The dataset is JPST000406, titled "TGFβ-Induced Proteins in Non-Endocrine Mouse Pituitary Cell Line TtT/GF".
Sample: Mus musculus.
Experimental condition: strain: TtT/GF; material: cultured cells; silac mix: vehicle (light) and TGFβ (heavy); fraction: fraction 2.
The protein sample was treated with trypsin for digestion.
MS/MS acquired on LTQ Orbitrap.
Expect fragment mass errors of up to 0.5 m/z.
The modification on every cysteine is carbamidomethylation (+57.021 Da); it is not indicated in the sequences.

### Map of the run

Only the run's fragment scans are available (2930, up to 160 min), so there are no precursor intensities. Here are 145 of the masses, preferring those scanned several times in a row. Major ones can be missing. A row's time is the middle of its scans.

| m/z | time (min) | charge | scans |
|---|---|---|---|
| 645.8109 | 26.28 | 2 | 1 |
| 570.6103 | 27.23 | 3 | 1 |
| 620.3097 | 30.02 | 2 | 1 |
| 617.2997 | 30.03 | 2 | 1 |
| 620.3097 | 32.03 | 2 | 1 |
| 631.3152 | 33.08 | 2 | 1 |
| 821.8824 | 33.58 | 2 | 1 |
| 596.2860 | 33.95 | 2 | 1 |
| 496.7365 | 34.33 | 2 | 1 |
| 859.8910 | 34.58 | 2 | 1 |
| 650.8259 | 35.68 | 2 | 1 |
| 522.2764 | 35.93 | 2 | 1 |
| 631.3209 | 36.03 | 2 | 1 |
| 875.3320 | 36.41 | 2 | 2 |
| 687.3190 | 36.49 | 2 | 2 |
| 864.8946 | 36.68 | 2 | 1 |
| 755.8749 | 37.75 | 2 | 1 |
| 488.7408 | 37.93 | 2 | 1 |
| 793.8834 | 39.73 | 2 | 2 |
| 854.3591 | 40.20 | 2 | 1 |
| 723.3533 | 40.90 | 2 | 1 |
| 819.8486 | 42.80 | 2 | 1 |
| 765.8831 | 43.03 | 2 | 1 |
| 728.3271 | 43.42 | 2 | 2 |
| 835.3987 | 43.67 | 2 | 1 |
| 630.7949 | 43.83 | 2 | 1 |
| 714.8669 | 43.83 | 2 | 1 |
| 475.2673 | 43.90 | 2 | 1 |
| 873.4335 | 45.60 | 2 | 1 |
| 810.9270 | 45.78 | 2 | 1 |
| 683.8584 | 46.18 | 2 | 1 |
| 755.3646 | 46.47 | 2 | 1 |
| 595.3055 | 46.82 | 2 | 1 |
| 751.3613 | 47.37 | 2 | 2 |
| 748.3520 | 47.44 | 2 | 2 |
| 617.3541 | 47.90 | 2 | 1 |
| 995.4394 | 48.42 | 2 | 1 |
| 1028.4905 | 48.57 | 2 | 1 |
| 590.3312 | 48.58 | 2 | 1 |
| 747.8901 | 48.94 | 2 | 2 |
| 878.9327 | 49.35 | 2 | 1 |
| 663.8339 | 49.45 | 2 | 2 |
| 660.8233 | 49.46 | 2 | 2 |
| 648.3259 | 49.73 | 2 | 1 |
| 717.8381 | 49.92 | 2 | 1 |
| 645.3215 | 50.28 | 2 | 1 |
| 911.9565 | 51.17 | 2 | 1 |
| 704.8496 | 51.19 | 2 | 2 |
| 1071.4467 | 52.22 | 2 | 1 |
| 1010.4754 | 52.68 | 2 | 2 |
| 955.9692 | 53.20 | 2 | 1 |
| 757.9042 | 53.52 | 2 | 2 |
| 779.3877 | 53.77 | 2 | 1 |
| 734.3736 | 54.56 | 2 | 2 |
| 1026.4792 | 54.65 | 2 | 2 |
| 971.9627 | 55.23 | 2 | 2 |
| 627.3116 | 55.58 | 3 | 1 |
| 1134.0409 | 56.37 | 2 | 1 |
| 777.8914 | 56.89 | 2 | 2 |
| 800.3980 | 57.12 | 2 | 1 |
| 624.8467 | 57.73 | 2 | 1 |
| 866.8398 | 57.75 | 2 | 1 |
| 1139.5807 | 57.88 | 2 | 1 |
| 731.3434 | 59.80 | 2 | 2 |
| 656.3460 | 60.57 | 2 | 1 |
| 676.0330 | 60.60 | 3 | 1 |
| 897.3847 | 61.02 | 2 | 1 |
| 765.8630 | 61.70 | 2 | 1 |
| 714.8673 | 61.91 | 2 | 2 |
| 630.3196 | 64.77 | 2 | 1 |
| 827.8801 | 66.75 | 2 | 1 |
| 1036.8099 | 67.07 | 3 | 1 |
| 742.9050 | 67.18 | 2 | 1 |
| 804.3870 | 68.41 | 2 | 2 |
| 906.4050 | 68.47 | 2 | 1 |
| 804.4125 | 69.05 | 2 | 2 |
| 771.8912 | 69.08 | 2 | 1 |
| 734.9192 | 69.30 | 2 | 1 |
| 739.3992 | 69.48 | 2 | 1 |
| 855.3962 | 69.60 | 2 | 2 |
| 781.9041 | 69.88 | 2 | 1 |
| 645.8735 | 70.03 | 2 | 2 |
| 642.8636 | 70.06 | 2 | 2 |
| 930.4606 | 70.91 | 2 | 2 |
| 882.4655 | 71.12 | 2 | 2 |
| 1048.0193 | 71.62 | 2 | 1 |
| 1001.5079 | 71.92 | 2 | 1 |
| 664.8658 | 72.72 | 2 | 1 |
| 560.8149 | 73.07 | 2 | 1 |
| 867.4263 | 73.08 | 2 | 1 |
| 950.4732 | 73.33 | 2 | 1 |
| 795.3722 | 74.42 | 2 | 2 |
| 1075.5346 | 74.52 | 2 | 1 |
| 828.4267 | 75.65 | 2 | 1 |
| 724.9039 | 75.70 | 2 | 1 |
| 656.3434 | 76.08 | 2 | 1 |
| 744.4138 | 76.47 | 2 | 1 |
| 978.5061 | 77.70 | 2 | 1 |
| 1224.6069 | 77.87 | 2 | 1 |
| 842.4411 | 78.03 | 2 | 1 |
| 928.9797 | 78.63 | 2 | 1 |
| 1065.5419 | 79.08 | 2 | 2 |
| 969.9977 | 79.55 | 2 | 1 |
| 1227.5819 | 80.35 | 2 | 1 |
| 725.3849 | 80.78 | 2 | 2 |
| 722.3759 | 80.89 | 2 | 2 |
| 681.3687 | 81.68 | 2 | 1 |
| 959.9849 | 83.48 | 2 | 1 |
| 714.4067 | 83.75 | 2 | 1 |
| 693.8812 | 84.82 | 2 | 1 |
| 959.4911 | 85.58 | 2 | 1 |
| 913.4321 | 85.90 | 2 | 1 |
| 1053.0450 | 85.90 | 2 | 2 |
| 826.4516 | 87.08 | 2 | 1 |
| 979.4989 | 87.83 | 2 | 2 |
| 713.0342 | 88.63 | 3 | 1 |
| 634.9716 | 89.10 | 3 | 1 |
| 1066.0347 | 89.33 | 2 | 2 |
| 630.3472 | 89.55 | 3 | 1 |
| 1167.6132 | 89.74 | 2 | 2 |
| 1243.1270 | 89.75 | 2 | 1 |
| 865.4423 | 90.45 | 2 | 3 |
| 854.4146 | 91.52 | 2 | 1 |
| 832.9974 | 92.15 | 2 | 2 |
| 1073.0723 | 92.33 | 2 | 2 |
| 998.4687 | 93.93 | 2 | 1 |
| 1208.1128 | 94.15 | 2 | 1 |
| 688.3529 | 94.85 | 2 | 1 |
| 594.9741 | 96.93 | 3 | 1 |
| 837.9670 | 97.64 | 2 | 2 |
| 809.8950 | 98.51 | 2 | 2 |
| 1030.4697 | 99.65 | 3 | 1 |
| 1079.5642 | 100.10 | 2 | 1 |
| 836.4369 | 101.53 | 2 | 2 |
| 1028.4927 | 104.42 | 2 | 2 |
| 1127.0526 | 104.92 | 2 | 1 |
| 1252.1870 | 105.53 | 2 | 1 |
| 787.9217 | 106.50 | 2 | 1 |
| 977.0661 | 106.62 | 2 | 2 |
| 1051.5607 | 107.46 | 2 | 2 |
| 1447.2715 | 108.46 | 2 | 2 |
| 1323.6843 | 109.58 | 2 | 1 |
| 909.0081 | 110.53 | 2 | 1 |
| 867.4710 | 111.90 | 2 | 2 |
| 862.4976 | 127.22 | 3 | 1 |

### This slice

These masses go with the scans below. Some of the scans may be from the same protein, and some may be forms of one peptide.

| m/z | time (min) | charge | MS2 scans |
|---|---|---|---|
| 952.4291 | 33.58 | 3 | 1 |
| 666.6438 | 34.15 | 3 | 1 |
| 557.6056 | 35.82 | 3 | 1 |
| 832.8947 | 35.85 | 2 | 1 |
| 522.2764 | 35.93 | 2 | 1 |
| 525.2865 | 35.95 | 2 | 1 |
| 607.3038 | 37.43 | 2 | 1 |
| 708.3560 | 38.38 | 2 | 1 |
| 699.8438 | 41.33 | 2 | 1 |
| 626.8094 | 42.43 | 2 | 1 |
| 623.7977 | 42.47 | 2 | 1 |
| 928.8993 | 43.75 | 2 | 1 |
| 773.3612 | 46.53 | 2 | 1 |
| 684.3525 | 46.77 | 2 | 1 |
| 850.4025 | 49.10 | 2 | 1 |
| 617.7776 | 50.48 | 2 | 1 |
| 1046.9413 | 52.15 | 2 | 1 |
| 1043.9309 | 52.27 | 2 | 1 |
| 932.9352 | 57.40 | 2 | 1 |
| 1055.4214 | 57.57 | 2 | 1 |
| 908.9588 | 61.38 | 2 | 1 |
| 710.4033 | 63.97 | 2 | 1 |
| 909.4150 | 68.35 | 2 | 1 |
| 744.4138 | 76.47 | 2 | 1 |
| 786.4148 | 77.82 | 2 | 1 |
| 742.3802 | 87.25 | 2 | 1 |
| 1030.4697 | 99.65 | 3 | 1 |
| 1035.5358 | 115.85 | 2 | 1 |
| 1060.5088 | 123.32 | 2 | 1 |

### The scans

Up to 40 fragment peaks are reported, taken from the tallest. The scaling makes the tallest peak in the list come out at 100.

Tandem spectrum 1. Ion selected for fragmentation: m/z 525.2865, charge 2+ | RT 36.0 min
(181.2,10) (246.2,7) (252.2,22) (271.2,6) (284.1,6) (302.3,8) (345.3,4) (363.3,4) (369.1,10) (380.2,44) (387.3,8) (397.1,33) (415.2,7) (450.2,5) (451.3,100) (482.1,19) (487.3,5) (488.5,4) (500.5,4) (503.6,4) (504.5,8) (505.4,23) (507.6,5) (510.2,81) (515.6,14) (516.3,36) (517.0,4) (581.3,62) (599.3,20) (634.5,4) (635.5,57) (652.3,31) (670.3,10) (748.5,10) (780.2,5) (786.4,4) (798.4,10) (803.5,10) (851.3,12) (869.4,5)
Best candidate: EGDLLAAQAR(+6)
Reliability: almost certain, 99%
Source protein: Prelamin-A/C (Lmna, P48678)
Ion assignments: 181.2 y1, 252.2 y2, 380.2 y3, 451.3 y4, 635.5 y6, 748.5 y7, 415.2 b4, 599.3 b6, 670.3 b7, 798.4 b8, 869.4 b9, 363.3 y3-NH3, 284.1 b3-H2O, 397.1 b4-H2O, 510.2 b5-H2O, 581.3 b6-H2O, 652.3 b7-H2O, 851.3 b9-H2O, 387.3 a4, 516.3 prec-H2O²⁺

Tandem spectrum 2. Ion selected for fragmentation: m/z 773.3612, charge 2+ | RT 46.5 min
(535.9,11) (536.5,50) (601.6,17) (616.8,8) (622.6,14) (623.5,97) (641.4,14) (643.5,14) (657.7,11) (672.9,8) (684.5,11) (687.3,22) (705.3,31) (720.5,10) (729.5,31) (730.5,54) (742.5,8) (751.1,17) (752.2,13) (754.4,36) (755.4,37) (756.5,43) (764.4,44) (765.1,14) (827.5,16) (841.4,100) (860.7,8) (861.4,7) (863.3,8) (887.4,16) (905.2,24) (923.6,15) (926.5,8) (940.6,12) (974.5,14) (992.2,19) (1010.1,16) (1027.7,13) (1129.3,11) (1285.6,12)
Best candidate: FLEESVSMSPEER(+6)
Reliability: almost certain, 99%
Source protein: Ubiquitin carboxyl-terminal hydrolase isozyme L3 (Uchl3, Q9JKB1) (or a close relative)
Ion assignments: 536.5 y4, 623.5 y5, 754.4 y6, 841.4 y7, 940.6 y8, 1027.7 y9, 1285.6 y11, 643.5 y11²⁺, 705.3 b6, 923.6 b8, 764.4 prec-H2O²⁺

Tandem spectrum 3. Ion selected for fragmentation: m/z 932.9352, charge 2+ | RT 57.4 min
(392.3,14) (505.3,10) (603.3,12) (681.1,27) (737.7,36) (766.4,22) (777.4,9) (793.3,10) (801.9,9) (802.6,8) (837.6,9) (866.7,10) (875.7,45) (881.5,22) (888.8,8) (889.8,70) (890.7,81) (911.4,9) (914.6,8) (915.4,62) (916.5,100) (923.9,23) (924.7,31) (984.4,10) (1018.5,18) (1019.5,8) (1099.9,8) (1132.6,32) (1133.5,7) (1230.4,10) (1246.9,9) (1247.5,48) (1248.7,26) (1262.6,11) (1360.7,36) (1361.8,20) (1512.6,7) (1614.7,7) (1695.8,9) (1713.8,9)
Best candidate: DFEIIDNHDYSYTVK(+6)
Reliability: almost certain, 99%
Source protein: Filamin-C (Flnc, Q8VHX6)
Ion assignments: 603.3 y5, 766.4 y6, 881.5 y7, 1018.5 y8, 1132.6 y9, 1247.5 y10, 1360.7 y11, 681.1 y11²⁺, 737.7 y12²⁺, 801.9 y13²⁺, 875.7 y14²⁺, 392.3 b3, 505.3 b4, 984.4 b8, 1262.6 b10, 1512.6 b12, 866.7 y14-H2O²⁺, 1695.8 b14-NH3, 923.9 prec-H2O²⁺, 1019.5 y8+i, 1133.5 y9+i, 1248.7 y10+i, 1361.8 y11+i

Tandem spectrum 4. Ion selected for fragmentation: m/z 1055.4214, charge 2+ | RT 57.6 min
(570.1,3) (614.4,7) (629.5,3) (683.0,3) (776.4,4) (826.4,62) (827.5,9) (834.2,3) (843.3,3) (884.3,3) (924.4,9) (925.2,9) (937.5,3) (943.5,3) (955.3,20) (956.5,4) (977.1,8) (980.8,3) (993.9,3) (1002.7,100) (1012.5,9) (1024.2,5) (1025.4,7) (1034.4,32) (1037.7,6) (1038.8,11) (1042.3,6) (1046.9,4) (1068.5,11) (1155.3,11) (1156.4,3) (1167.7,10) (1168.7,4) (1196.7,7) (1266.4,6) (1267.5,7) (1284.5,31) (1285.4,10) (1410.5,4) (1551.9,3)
Best candidate: CSCYEGWVLEPDGESCR(+6)
Reliability: highly likely, 90%
Source protein: Prolow-density lipoprotein receptor-related protein 1 (Lrp1, Q91ZX7)
Ion assignments: 614.4 y5, 826.4 y7, 955.3 y8, 1068.5 y9, 1167.7 y10, 1410.5 y12, 943.5 b7, 1042.3 b8, 1155.3 b9, 1284.5 b10, 937.5 y8-H2O, 925.2 b7-H2O, 1024.2 b8-H2O, 1266.4 b10-H2O, 827.5 y7+i, 956.5 y8+i, 1156.4 b9+i, 1168.7 y10+i, 1285.4 b10+i

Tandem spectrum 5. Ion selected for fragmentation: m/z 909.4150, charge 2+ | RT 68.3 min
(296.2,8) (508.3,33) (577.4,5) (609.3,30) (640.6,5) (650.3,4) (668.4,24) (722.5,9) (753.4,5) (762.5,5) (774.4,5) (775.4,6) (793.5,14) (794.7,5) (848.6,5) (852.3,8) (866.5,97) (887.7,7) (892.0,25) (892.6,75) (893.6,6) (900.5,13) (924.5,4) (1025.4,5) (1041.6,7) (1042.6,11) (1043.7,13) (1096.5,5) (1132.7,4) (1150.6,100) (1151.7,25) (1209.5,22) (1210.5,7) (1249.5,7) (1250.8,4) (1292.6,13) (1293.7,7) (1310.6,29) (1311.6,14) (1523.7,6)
Best candidate: FFGGCVPEMALTPDDR(+6)
Reliability: almost certain, 99%
Source protein: Methionine--tRNA ligase, cytoplasmic (Mars1, Q68FL6)
Ion assignments: 296.2 y2, 508.3 y4, 609.3 y5, 722.5 y6, 793.5 y7, 924.5 y8, 1150.6 y10, 1523.7 y14, 762.5 y14²⁺, 668.4 b6, 1025.4 b9, 1096.5 b10, 1209.5 b11, 1310.6 b12, 775.4 y7-H2O, 1132.7 y10-H2O, 753.4 y14-H2O²⁺, 650.3 b6-H2O, 1292.6 b12-H2O, 866.5 a8, 900.5 prec-H2O²⁺, 794.7 y7+i, 1151.7 y10+i, 1210.5 b11+i, 1293.7 b12-H2O+i, 1311.6 b12+i

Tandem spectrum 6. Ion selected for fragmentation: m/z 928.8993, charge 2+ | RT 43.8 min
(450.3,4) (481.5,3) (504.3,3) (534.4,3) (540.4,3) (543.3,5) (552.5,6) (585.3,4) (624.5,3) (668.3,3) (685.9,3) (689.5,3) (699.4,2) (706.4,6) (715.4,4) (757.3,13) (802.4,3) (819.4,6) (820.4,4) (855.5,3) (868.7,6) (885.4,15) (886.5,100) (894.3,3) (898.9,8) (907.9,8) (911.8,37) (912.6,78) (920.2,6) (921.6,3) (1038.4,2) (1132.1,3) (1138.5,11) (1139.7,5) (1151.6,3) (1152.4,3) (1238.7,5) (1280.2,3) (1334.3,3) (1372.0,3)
Best candidate: CSNEEVTSMIQAGDTSK
Reliability: more likely than not, 75%
Lower-ranked matches: something unlisted - less likely, 25%
Source protein: Inverted formin-2 (Inf2, Q0GNC1), if the peptide is right
Ion assignments: 450.3 y4, 706.4 y7, 819.4 y8, 1138.5 y11, 1038.4 b9, 1151.6 b10, 689.5 y7-NH3, 1139.7 y11+i, 1152.4 b10+i

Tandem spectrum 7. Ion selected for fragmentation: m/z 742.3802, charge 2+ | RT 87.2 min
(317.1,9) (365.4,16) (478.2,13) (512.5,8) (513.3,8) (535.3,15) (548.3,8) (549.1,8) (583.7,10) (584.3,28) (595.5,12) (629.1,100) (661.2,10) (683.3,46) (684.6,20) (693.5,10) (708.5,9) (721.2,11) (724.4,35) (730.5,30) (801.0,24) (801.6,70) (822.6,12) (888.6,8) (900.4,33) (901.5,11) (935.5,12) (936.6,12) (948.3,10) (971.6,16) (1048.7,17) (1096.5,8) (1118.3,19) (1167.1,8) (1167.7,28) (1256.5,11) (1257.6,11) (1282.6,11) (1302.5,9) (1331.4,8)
Best candidate: SNDPVAVAFADMLK(+6)
Reliability: almost certain, 99%
Source protein: Tropomodulin-3 (Tmod3, Q9JHJ0)
Ion assignments: 512.5 y4, 730.5 y6, 801.6 y7, 900.4 y8, 971.6 y9, 1167.7 y11, 1282.6 y12, 317.1 b3, 513.3 b5, 584.3 b6, 683.3 b7, 901.5 b9

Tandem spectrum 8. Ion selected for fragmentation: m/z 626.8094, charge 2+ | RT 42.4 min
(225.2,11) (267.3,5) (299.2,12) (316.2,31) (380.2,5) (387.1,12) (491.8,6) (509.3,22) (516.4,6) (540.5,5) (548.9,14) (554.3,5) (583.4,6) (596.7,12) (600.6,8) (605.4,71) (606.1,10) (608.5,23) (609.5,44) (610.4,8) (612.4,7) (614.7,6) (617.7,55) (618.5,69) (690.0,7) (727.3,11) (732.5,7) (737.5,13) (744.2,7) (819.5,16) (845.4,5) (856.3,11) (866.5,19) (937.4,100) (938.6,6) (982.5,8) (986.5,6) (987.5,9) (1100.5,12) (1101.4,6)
Best candidate: WEAEEVELNK(+6)
Reliability: almost certain, 99%
Source protein: Cysteine--tRNA ligase, cytoplasmic (Cars1, Q9ER72)
Ion assignments: 267.3 y2, 380.2 y3, 509.3 y4, 608.5 y5, 737.5 y6, 866.5 y7, 937.4 y8, 316.2 b2, 387.1 b3, 516.4 b4, 744.2 b6, 986.5 b8, 1100.5 b9, 845.4 a7, 617.7 prec-H2O²⁺, 938.6 y8+i, 1101.4 b9+i

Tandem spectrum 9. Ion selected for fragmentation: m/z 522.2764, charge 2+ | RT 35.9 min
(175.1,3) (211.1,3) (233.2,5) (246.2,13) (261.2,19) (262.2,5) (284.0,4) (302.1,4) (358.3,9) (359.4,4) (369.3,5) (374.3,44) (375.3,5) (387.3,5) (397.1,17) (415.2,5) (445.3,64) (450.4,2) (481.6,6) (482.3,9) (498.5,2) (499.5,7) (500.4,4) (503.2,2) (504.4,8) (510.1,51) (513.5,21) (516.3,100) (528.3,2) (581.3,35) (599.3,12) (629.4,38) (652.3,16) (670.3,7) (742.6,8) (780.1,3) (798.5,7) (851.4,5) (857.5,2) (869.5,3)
Compared with scan 1, the neutral mass is about 6.02 Da lighter. Recurring here: that scan's b4, b6, b7, b8 and b9. Moved by the same mass: that scan's y1 to 175.1, y2 to 246.2, y3 to 374.3, y4 to 445.3, y6 to 629.4.
Best candidate: EGDLLAAQAR
Reliability: almost certain, 99%
Source protein: Prelamin-A/C (Lmna, P48678)
Ion assignments: 175.1 y1, 246.2 y2, 374.3 y3, 445.3 y4, 516.3 y5, 629.4 y6, 742.6 y7, 857.5 y8, 302.1 b3, 415.2 b4, 528.3 b5, 599.3 b6, 670.3 b7, 798.5 b8, 869.5 b9, 284.0 b3-H2O, 397.1 b4-H2O, 581.3 b6-H2O, 652.3 b7-H2O, 851.4 b9-H2O, 387.3 a4, 513.5 prec-H2O²⁺, 375.3 y3+i

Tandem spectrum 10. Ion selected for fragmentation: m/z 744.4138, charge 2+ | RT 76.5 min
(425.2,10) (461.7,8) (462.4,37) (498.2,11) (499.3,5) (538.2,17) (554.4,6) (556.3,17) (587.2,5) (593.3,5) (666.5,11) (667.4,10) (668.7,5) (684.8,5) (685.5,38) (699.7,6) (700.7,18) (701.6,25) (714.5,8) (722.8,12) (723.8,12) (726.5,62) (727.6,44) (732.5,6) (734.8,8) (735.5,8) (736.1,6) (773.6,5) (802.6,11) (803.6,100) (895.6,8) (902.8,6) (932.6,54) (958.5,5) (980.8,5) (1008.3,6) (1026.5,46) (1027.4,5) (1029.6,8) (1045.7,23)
Best candidate: EAELLEPLMPAIR(+6)
Reliability: highly likely, 90%
Source protein: Coatomer subunit beta (Copb1, Q9JIF7)
Ion assignments: 462.4 y4, 803.6 y7, 932.6 y8, 1045.7 y9, 556.3 b5, 685.5 b6, 895.6 b8, 1026.5 b9, 425.2 b4-H2O, 735.5 prec-H2O²⁺, 1027.4 b9+i

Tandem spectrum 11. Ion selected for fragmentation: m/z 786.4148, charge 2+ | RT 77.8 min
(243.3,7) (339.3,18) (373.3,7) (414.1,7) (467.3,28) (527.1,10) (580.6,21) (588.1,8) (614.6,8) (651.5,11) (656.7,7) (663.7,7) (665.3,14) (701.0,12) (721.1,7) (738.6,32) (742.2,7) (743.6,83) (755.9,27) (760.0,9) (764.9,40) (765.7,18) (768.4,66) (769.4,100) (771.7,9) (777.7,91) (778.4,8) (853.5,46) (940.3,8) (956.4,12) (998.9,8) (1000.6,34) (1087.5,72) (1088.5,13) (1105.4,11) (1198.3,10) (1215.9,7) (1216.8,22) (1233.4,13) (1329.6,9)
Best candidate: ELLESFDSALQSVK(+6)
Reliability: almost certain, 99%
Source protein: E3 SUMO-protein ligase RanBP2 (Ranbp2, Q9ERU9)
Ion assignments: 339.3 y3, 580.6 y5, 651.5 y6, 738.6 y7, 853.5 y8, 1000.6 y9, 1087.5 y10, 1216.8 y11, 1329.6 y12, 665.3 y12²⁺, 243.3 b2, 1105.4 b10, 1233.4 b11, 467.3 y4 or b4-H2O, 777.7 prec-H2O²⁺, 1088.5 y10+i

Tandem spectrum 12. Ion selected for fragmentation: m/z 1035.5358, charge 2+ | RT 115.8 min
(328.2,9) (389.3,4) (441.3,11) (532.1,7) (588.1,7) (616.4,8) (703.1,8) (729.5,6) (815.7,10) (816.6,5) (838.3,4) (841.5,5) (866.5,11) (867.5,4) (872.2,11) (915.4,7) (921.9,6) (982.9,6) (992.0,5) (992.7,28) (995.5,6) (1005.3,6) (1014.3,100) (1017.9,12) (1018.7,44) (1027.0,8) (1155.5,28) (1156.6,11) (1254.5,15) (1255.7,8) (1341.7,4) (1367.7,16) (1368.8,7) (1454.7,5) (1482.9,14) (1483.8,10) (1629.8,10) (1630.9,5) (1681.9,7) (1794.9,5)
Best candidate: GQVLFDRVCEHLNLLEK
Reliability: almost certain, 98%
Source protein: Band 4.1-like protein 2 (Epb41l2, O70318)
Ion assignments: 389.3 y3, 616.4 y5, 729.5 y6, 866.5 y7, 995.5 y8, 1155.5 y9, 1254.5 y10, 915.4 b8, 1341.7 b11, 1454.7 b12, 1681.9 b14, 841.5 b14²⁺, 1794.9 b15, 867.5 y7+i, 1156.6 y9+i, 1255.7 y10+i

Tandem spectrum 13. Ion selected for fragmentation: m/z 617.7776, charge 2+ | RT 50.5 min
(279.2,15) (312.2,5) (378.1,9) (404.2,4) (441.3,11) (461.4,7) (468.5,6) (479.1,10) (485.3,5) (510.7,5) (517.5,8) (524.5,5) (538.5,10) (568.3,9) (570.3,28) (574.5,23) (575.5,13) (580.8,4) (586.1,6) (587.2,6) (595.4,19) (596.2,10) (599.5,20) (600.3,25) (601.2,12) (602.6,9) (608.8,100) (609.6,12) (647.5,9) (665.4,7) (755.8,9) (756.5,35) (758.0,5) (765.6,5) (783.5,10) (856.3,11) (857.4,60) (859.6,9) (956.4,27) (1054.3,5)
Best candidate: YDVTWEEMR(+6)
Reliability: almost certain, 99%
Source protein: ER membrane protein complex subunit 2 (Emc2, Q9CRD2)
Ion assignments: 312.2 y2, 441.3 y3, 570.3 y4, 756.5 y5, 857.4 y6, 956.4 y7, 279.2 b2, 378.1 b3, 665.4 b5, 1054.3 b8, 461.4 b4-H2O, 479.1 b4 or y7²⁺, 608.8 prec-H2O²⁺

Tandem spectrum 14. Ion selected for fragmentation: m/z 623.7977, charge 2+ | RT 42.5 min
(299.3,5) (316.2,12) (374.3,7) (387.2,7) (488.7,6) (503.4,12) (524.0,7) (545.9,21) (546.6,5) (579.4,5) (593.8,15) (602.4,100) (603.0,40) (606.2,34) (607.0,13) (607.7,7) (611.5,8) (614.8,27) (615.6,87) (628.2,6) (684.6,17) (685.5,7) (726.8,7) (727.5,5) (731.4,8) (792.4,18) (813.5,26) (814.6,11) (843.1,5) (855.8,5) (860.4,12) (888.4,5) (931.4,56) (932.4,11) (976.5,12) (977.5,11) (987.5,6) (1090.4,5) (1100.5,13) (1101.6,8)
Against scan 8, the neutral mass is about 6.02 Da lighter. The peaks in common include scan 8's b2, b3 and b9. Moved by the same mass: that scan's y3 to 374.3, y4 to 503.4, y5 to 602.4, y6 to 731.4, y7 to 860.4.
Best candidate: WEAEEVELNK
Reliability: almost certain, 99%
Source protein: Cysteine--tRNA ligase, cytoplasmic (Cars1, Q9ER72)
Ion assignments: 374.3 y3, 503.4 y4, 602.4 y5, 731.4 y6, 860.4 y7, 931.4 y8, 316.2 b2, 387.2 b3, 1100.5 b9, 628.2 b5-NH3, 614.8 prec-H2O²⁺, 932.4 y8+i, 1101.6 b9+i

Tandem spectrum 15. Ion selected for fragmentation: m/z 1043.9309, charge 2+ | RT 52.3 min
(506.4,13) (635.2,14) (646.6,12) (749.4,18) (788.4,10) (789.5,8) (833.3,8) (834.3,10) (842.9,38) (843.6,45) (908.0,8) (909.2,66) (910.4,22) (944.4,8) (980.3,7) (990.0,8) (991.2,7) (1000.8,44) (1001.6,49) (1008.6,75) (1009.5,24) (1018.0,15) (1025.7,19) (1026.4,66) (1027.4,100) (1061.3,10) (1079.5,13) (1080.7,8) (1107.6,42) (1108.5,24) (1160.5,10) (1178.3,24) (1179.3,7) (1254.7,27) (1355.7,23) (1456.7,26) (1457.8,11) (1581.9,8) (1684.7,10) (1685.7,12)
Best candidate: SADEPMTTFVVCNECGNR
Reliability: almost certain, 99%
Source protein: Transcription elongation factor A protein 1 (Tcea1, P10711)
Ion assignments: 506.4 y4, 635.2 y5, 749.4 y6, 909.2 y7, 1008.6 y8, 1107.6 y9, 1254.7 y10, 1355.7 y11, 1456.7 y12, 1684.7 y14, 842.9 y14²⁺, 1000.8 y17²⁺, 833.3 b8, 980.3 b9, 1079.5 b10, 1581.9 b14, 1160.5 b11-H2O, 910.4 y7+i, 1009.5 y8+i, 1080.7 b10+i, 1108.5 y9+i, 1457.8 y12+i, 1685.7 y14+i

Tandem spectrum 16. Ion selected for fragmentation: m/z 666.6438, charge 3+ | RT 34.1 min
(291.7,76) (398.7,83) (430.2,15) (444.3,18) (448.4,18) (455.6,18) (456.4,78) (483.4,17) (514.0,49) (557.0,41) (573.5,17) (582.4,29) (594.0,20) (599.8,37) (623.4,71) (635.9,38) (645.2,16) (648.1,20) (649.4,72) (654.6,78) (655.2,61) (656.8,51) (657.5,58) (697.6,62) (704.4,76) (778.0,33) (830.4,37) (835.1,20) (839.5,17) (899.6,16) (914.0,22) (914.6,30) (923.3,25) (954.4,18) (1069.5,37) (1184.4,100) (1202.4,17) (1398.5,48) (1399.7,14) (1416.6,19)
Best candidate: EAENFHEDDDVDVR(+6)PAK(+6)
Reliability: almost certain, 99%
Source protein: Nexilin (Nexn, Q7TPW1)
Ion assignments: 483.4 y4, 582.4 y5, 291.7 y5²⁺, 697.6 y6, 398.7 y7²⁺, 456.4 y8²⁺, 514.0 y9²⁺, 635.9 y11²⁺, 704.4 y12²⁺, 778.0 y13²⁺, 835.1 y14²⁺, 557.0 y14³⁺, 899.6 y15²⁺, 444.3 b4, 1202.4 b10, 1416.6 b12, 839.5 b14²⁺, 923.3 b16²⁺, 954.4 b8-H2O, 830.4 b14-H2O²⁺, 914.6 b16-H2O²⁺

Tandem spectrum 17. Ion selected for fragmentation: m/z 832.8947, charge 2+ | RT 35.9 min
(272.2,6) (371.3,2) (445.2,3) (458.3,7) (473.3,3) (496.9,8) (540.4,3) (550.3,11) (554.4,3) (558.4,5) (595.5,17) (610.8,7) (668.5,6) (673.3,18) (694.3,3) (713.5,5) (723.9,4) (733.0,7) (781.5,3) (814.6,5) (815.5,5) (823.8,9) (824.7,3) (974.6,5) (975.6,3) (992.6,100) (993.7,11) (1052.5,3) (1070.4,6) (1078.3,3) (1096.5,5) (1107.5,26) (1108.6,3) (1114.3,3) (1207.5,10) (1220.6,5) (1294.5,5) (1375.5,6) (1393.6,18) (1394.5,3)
Best candidate: AEEDIDPNSVHSVPR
Reliability: almost certain, 99%
Source protein: Fibulin-2 (Fbln2, P37889)
Ion assignments: 272.2 y2, 371.3 y3, 458.3 y4, 595.5 y5, 694.3 y6, 781.5 y7, 992.6 y9, 496.9 y9²⁺, 1107.5 y10, 554.4 y10²⁺, 1220.6 y11, 610.8 y11²⁺, 668.5 y12²⁺, 733.0 y13²⁺, 445.2 b4, 558.4 b5, 673.3 b6, 1070.4 b10, 1207.5 b11, 1294.5 b12, 1393.6 b13, 974.6 y9-H2O, 723.9 y13-H2O²⁺, 1052.5 b10-H2O, 1375.5 b13-H2O, 823.8 prec-H2O²⁺, 975.6 y9-H2O+i, 993.7 y9+i, 1108.6 y10+i, 1394.5 b13+i

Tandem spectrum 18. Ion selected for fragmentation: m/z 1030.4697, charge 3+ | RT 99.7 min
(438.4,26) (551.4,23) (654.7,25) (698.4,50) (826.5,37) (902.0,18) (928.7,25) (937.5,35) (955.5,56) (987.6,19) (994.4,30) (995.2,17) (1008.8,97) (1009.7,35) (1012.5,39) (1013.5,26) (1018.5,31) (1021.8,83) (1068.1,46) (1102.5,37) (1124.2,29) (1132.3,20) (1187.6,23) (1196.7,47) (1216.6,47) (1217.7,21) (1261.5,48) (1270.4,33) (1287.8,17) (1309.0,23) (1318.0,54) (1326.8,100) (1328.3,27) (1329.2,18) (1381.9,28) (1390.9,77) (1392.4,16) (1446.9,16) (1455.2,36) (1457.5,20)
Best candidate: FTLDCTHPVEDGIMDAANFEQFLQER(+6)
Reliability: highly likely, 90%
Source protein: Large ribosomal subunit protein eL22 (Rpl22, P67984)
Ion assignments: 551.4 y4, 698.4 y5, 826.5 y6, 955.5 y7, 1102.5 y8, 1216.6 y9, 1287.8 y10, 902.0 b16²⁺, 937.5 b17²⁺, 994.4 b18²⁺, 1068.1 b19²⁺, 1132.3 b20²⁺, 1196.7 b21²⁺, 1270.4 b22²⁺, 1326.8 b23²⁺, 1390.9 b24²⁺, 1455.2 b25²⁺, 1187.6 b21-H2O²⁺, 438.4 b7²⁺ or y3, 1381.9 b24-H2O²⁺ or b24-NH3²⁺, 1217.7 y9+i

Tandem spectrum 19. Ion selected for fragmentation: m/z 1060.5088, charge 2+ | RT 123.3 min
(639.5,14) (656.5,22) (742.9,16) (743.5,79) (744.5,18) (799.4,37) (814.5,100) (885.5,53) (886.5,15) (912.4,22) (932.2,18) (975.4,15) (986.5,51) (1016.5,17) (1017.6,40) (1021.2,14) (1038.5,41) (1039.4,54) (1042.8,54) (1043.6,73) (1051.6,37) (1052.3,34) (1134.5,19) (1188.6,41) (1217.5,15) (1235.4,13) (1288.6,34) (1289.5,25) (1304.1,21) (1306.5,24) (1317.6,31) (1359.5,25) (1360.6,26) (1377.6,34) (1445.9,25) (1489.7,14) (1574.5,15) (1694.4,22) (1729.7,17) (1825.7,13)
Best candidate: QNLFQEADDFLCTFLPR(+6)
Reliability: highly likely, 90%
Source protein: Proteasome activator complex subunit 2 (Psme2, P97372)
Ion assignments: 639.5 y5, 799.4 y6, 912.4 y7, 1360.6 y11, 1489.7 y12, 1729.7 b14, 1825.7 b15-NH3, 1051.6 prec-H2O²⁺

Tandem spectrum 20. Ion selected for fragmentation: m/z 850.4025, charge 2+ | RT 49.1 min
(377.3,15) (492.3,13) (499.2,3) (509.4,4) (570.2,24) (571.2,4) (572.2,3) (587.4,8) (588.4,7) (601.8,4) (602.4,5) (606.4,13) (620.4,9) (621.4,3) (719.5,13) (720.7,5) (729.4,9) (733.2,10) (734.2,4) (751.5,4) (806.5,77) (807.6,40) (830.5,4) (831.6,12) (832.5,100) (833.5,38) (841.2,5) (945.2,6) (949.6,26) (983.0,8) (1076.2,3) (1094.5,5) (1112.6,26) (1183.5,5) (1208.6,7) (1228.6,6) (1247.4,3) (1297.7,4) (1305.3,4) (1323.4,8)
Best candidate: EICNAYTELNDPVR(+6)
Reliability: almost certain, 99%
Source protein: Lysine--tRNA ligase (Kars1, Q99MN1)
Ion assignments: 377.3 y3, 492.3 y4, 606.4 y5, 719.5 y6, 949.6 y8, 1112.6 y9, 1183.5 y10, 1297.7 y11, 729.4 y12²⁺, 751.5 b6, 1094.5 b9, 1208.6 b10, 830.5 y7-H2O, 499.2 b4-H2O, 570.2 b5-H2O, 720.7 y6+i

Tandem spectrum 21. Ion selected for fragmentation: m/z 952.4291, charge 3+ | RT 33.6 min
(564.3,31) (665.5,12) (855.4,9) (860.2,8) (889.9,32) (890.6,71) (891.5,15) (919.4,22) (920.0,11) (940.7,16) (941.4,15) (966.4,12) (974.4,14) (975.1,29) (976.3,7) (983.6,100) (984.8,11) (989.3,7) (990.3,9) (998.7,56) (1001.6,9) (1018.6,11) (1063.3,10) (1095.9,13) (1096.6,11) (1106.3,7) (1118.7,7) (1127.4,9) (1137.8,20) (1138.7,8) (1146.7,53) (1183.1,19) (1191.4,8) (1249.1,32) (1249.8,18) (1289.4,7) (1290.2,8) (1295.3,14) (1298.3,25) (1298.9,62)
Best candidate: MQVDQEEPHTEEQQQQPQTPAENK(+6)
Reliability: almost certain, 99%
Source protein: Heat shock 70 kDa protein 4 (Hspa4, Q61316)
Ion assignments: 564.3 y5, 665.5 y6, 890.6 y8, 1018.6 y9, 998.7 y17²⁺, 1063.3 y18²⁺, 1249.1 y21²⁺, 1298.9 y22²⁺, 855.4 b14²⁺, 919.4 b15²⁺, 983.6 b16²⁺, 1295.3 b22²⁺, 1001.6 y9-NH3, 1118.7 y19-H2O²⁺, 1146.7 y10 or b19²⁺, 891.5 y8+i

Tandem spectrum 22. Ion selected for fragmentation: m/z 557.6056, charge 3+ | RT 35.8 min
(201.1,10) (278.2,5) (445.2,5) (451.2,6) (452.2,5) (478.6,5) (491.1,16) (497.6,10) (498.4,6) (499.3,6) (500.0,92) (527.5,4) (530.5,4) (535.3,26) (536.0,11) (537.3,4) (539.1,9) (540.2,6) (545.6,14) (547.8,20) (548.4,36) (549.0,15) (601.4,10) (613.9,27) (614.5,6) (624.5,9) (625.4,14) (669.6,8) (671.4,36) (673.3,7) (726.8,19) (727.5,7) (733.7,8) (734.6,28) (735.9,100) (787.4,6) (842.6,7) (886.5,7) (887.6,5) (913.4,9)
Relative to scan 17, the neutral mass is about 6.02 Da heavier. Recurring here: scan 17's b4 and b6. Moved by the same mass, divided by the ion's charge: that scan's y2 to 278.2, y5 to 601.4, y7 to 787.4, y9²⁺ to 500.0, y11²⁺ to 613.9.
Best candidate: AEEDIDPNSVHSVPR(+6)
Reliability: almost certain, 99%
Source protein: Fibulin-2 (Fbln2, P37889)
Ion assignments: 278.2 y2, 601.4 y5, 787.4 y7, 451.2 y8²⁺, 500.0 y9²⁺, 613.9 y11²⁺, 671.4 y12²⁺, 735.9 y13²⁺, 201.1 b2, 445.2 b4, 673.3 b6, 536.0 b10²⁺, 548.4 y10-H2O²⁺, 726.8 y13-H2O²⁺, 491.1 y9-H2O²⁺ or y13³⁺

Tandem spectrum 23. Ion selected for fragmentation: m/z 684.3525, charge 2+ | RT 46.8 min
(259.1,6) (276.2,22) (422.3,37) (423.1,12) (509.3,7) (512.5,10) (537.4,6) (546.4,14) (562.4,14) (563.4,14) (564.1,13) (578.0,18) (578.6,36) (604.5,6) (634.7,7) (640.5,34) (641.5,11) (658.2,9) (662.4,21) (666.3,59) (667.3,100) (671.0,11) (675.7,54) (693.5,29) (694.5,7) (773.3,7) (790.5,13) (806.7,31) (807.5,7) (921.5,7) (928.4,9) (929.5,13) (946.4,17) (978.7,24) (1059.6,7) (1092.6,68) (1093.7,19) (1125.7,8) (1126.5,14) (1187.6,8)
Best candidate: FQNGDIDGVLQR(+6)
Reliability: almost certain, 99%
Source protein: Mitochondrial 10-formyltetrahydrofolate dehydrogenase (Aldh1l2, Q8K009)
Ion assignments: 422.3 y3, 578.6 y5, 693.5 y6, 806.7 y7, 921.5 y8, 978.7 y9, 1092.6 y10, 276.2 b2, 562.4 b5, 790.5 b7, 946.4 b9, 1059.6 b10, 1187.6 b11, 259.1 b2-NH3, 773.3 b7-NH3, 928.4 b9-H2O, 929.5 b9-NH3, 675.7 prec-H2O²⁺, 423.1 y3+i, 694.5 y6+i, 807.5 y7+i, 1093.7 y10+i

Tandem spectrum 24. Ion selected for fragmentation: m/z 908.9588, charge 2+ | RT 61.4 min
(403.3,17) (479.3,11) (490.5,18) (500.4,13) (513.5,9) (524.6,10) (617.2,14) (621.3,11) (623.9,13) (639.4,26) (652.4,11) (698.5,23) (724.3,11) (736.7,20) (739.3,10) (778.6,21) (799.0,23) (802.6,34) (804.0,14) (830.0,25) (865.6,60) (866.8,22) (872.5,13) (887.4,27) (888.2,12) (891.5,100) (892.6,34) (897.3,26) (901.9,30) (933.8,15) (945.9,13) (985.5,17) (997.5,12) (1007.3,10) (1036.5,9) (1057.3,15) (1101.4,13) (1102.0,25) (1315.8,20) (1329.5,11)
Best candidate: YGPIADVSIVYDQQSR(+6)
Reliability: almost certain, 99%
Source protein: Transformer-2 protein homolog beta (Tra2b, P62996)
Ion assignments: 524.6 y4, 639.4 y5, 802.6 y6, 1315.8 y11, 617.2 b6, 698.5 b7-H2O, 403.3 a4

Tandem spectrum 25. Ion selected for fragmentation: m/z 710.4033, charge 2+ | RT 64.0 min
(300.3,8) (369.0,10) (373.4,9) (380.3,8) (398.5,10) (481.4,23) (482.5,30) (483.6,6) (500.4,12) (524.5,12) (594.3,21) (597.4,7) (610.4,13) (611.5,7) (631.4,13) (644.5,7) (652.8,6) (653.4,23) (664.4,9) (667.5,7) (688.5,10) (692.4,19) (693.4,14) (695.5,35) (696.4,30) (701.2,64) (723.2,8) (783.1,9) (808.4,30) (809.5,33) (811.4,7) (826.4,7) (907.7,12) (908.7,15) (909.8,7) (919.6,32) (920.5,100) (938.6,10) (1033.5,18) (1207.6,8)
Best candidate: SLGEIPIVESEIK(+6)
Reliability: almost certain, 99%
Source protein: Coatomer subunit beta (Copb1, Q9JIF7)
Ion assignments: 482.5 y4, 920.5 y8, 1033.5 y9, 610.4 y11²⁺, 500.4 b5, 597.4 b6, 809.5 b8, 938.6 b9, 594.3 y5-NH3, 692.4 b7-H2O or y6-H2O, 701.2 prec-H2O²⁺, 483.6 y4+i

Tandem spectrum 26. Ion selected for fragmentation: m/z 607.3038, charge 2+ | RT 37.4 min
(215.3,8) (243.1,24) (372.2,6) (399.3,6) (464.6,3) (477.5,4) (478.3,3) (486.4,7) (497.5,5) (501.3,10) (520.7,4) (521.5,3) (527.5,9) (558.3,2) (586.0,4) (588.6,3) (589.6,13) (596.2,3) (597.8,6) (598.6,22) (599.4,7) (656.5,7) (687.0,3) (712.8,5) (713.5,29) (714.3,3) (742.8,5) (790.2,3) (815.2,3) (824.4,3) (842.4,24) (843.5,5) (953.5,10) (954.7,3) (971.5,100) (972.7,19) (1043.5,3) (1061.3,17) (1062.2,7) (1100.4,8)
Best candidate: LEEEGEQFVK(+6)
Reliability: almost certain, 99%
Source protein: Sterol carrier protein 2 (Scp2, P32020)
Ion assignments: 399.3 y3, 527.5 y4, 656.5 y5, 713.5 y6, 842.4 y7, 971.5 y8, 486.4 y8²⁺, 1100.4 y9, 243.1 b2, 372.2 b3, 501.3 b4, 558.3 b5, 815.2 b7, 1061.3 b9, 824.4 y7-H2O, 953.5 y8-H2O, 1043.5 b9-H2O, 215.3 a2, 598.6 prec-H2O²⁺, 843.5 y7+i, 972.7 y8+i, 1062.2 b9+i

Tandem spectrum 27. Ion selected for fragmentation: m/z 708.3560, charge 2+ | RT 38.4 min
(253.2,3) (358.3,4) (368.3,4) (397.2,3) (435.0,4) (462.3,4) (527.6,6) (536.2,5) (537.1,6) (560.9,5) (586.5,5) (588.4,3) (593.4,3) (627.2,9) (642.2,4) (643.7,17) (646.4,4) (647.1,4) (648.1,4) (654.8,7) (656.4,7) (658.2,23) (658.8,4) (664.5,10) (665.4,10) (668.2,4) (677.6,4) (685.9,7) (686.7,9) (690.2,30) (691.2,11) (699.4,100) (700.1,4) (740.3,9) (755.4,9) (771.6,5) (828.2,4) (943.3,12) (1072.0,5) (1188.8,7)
Best candidate: ETLEDGLPVHDGK(+6)
Reliability: almost certain, 99%
Source protein: Heme oxygenase 2 (Hmox2, O70252)
Ion assignments: 462.3 y4, 658.2 y6, 828.2 y8, 943.3 y9, 593.4 y11²⁺, 643.7 y12²⁺, 627.2 b6-H2O, 740.3 b7-H2O, 699.4 prec-H2O²⁺

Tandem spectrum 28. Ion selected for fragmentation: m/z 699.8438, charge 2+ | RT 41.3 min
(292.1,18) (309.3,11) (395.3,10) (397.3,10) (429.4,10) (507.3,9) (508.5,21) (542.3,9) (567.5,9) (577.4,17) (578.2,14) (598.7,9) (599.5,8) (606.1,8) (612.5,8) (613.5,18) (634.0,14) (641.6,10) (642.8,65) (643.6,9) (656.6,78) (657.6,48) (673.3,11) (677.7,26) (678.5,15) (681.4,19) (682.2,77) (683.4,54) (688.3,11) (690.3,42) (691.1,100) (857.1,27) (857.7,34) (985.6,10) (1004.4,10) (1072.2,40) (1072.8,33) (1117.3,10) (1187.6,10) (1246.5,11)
Best candidate: NPDSQYGELIEK(+6)
Reliability: almost certain, 99%
Source protein: UMP-CMP kinase (Cmpk1, Q9DBP5)
Ion assignments: 395.3 y3, 508.5 y4, 857.7 y7, 429.4 y7²⁺, 985.6 y8, 1072.2 y9, 1187.6 y10, 642.8 y11²⁺, 542.3 b5, 1004.4 b9, 1117.3 b10, 1246.5 b11, 688.3 b6-NH3, 691.1 prec-H2O²⁺

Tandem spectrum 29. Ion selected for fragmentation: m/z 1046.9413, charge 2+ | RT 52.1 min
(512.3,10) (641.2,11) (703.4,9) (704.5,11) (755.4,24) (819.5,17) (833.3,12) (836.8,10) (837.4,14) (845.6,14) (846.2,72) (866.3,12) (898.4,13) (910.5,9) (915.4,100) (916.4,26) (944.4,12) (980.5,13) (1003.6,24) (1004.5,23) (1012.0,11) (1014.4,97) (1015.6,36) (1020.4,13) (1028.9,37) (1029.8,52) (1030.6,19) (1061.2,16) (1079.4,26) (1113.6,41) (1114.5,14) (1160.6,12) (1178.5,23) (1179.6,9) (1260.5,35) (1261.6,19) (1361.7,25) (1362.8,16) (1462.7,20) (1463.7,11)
Relative to scan 15, this peptide measures about 6.02 Da heavier. The peaks in common include that scan's b8, b9 and b10. Shifted by that mass: scan 15's y4 to 512.3, y5 to 641.2, y6 to 755.4, y7 to 915.4, y8 to 1014.4.
Best candidate: SADEPMTTFVVCNECGNR(+6)
Reliability: almost certain, 99%
Source protein: Transcription elongation factor A protein 1 (Tcea1, P10711)
Ion assignments: 512.3 y4, 641.2 y5, 755.4 y6, 915.4 y7, 1014.4 y8, 1113.6 y9, 1260.5 y10, 1361.7 y11, 1462.7 y12, 846.2 y14²⁺, 910.5 y15²⁺, 1003.6 y17²⁺, 833.3 b8, 980.5 b9, 1079.4 b10, 1178.5 b11, 898.4 y7-NH3, 1160.6 b11-H2O, 916.4 y7+i, 1015.6 y8+i, 1114.5 y9+i, 1179.6 b11+i, 1261.6 y10+i, 1362.8 y11+i, 1463.7 y12+i

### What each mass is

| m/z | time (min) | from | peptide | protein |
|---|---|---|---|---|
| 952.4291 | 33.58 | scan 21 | MQVDQEEPHTEEQQQQPQTPAENK(+6) | Hspa4 |
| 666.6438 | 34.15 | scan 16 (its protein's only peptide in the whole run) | EAENFHEDDDVDVR(+6)PAK(+6) | Nexn (rests on one peptide) |
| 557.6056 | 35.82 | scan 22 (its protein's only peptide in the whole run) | AEEDIDPNSVHSVPR(+6) | Fbln2 (rests on one peptide) |
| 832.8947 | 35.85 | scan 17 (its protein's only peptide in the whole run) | AEEDIDPNSVHSVPR | Fbln2 (rests on one peptide) |
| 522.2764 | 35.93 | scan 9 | EGDLLAAQAR | Lmna |
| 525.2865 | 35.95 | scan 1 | EGDLLAAQAR(+6) | Lmna |
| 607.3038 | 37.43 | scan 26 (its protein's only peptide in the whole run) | LEEEGEQFVK(+6) | Scp2 (rests on one peptide) |
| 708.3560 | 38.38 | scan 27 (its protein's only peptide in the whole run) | ETLEDGLPVHDGK(+6) | Hmox2 (rests on one peptide) |
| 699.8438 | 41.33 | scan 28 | NPDSQYGELIEK(+6) | Cmpk1 |
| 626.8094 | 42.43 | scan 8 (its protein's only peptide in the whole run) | WEAEEVELNK(+6) | Cars1 (rests on one peptide) |
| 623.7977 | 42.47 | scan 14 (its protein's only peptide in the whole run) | WEAEEVELNK | Cars1 (rests on one peptide) |
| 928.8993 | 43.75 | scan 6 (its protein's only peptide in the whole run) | CSNEEVTSMIQAGDTSK (uncertain) | Inf2, if the peptide is right (rests on one peptide) |
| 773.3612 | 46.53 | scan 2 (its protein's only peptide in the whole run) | FLEESVSMSPEER(+6) | Uchl3 (or a close relative) (rests on one peptide) |
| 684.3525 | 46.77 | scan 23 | FQNGDIDGVLQR(+6) | Aldh1l2 |
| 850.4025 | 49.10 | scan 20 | EICNAYTELNDPVR(+6) | Kars1 |
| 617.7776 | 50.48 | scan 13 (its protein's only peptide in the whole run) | YDVTWEEMR(+6) | Emc2 (rests on one peptide) |
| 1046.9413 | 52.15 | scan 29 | SADEPMTTFVVCNECGNR(+6) | Tcea1 |
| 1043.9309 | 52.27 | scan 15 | SADEPMTTFVVCNECGNR | Tcea1 |
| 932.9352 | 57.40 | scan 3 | DFEIIDNHDYSYTVK(+6) | Flnc |
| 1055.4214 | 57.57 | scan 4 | CSCYEGWVLEPDGESCR(+6) | Lrp1 |
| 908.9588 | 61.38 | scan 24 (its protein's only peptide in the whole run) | YGPIADVSIVYDQQSR(+6) | Tra2b (rests on one peptide) |
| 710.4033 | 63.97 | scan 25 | SLGEIPIVESEIK(+6) | Copb1 |
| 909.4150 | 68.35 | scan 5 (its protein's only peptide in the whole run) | FFGGCVPEMALTPDDR(+6) | Mars1 (rests on one peptide) |
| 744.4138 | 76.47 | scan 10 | EAELLEPLMPAIR(+6) | Copb1 |
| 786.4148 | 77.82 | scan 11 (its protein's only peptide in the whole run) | ELLESFDSALQSVK(+6) | Ranbp2 (rests on one peptide) |
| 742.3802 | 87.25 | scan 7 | SNDPVAVAFADMLK(+6) | Tmod3 |
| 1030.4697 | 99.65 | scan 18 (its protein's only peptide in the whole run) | FTLDCTHPVEDGIMDAANFEQFLQER(+6) | Rpl22 (rests on one peptide) |
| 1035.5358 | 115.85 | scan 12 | GQVLFDRVCEHLNLLEK | Epb41l2 |
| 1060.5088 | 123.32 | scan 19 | QNLFQEADDFLCTFLPR(+6) | Psme2 |

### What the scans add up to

- Scans 10 and 25: 2 peptides of Coatomer subunit beta (Copb1, Q9JIF7). These scans cover residues 129-141 and 482-494 of its 953 residues.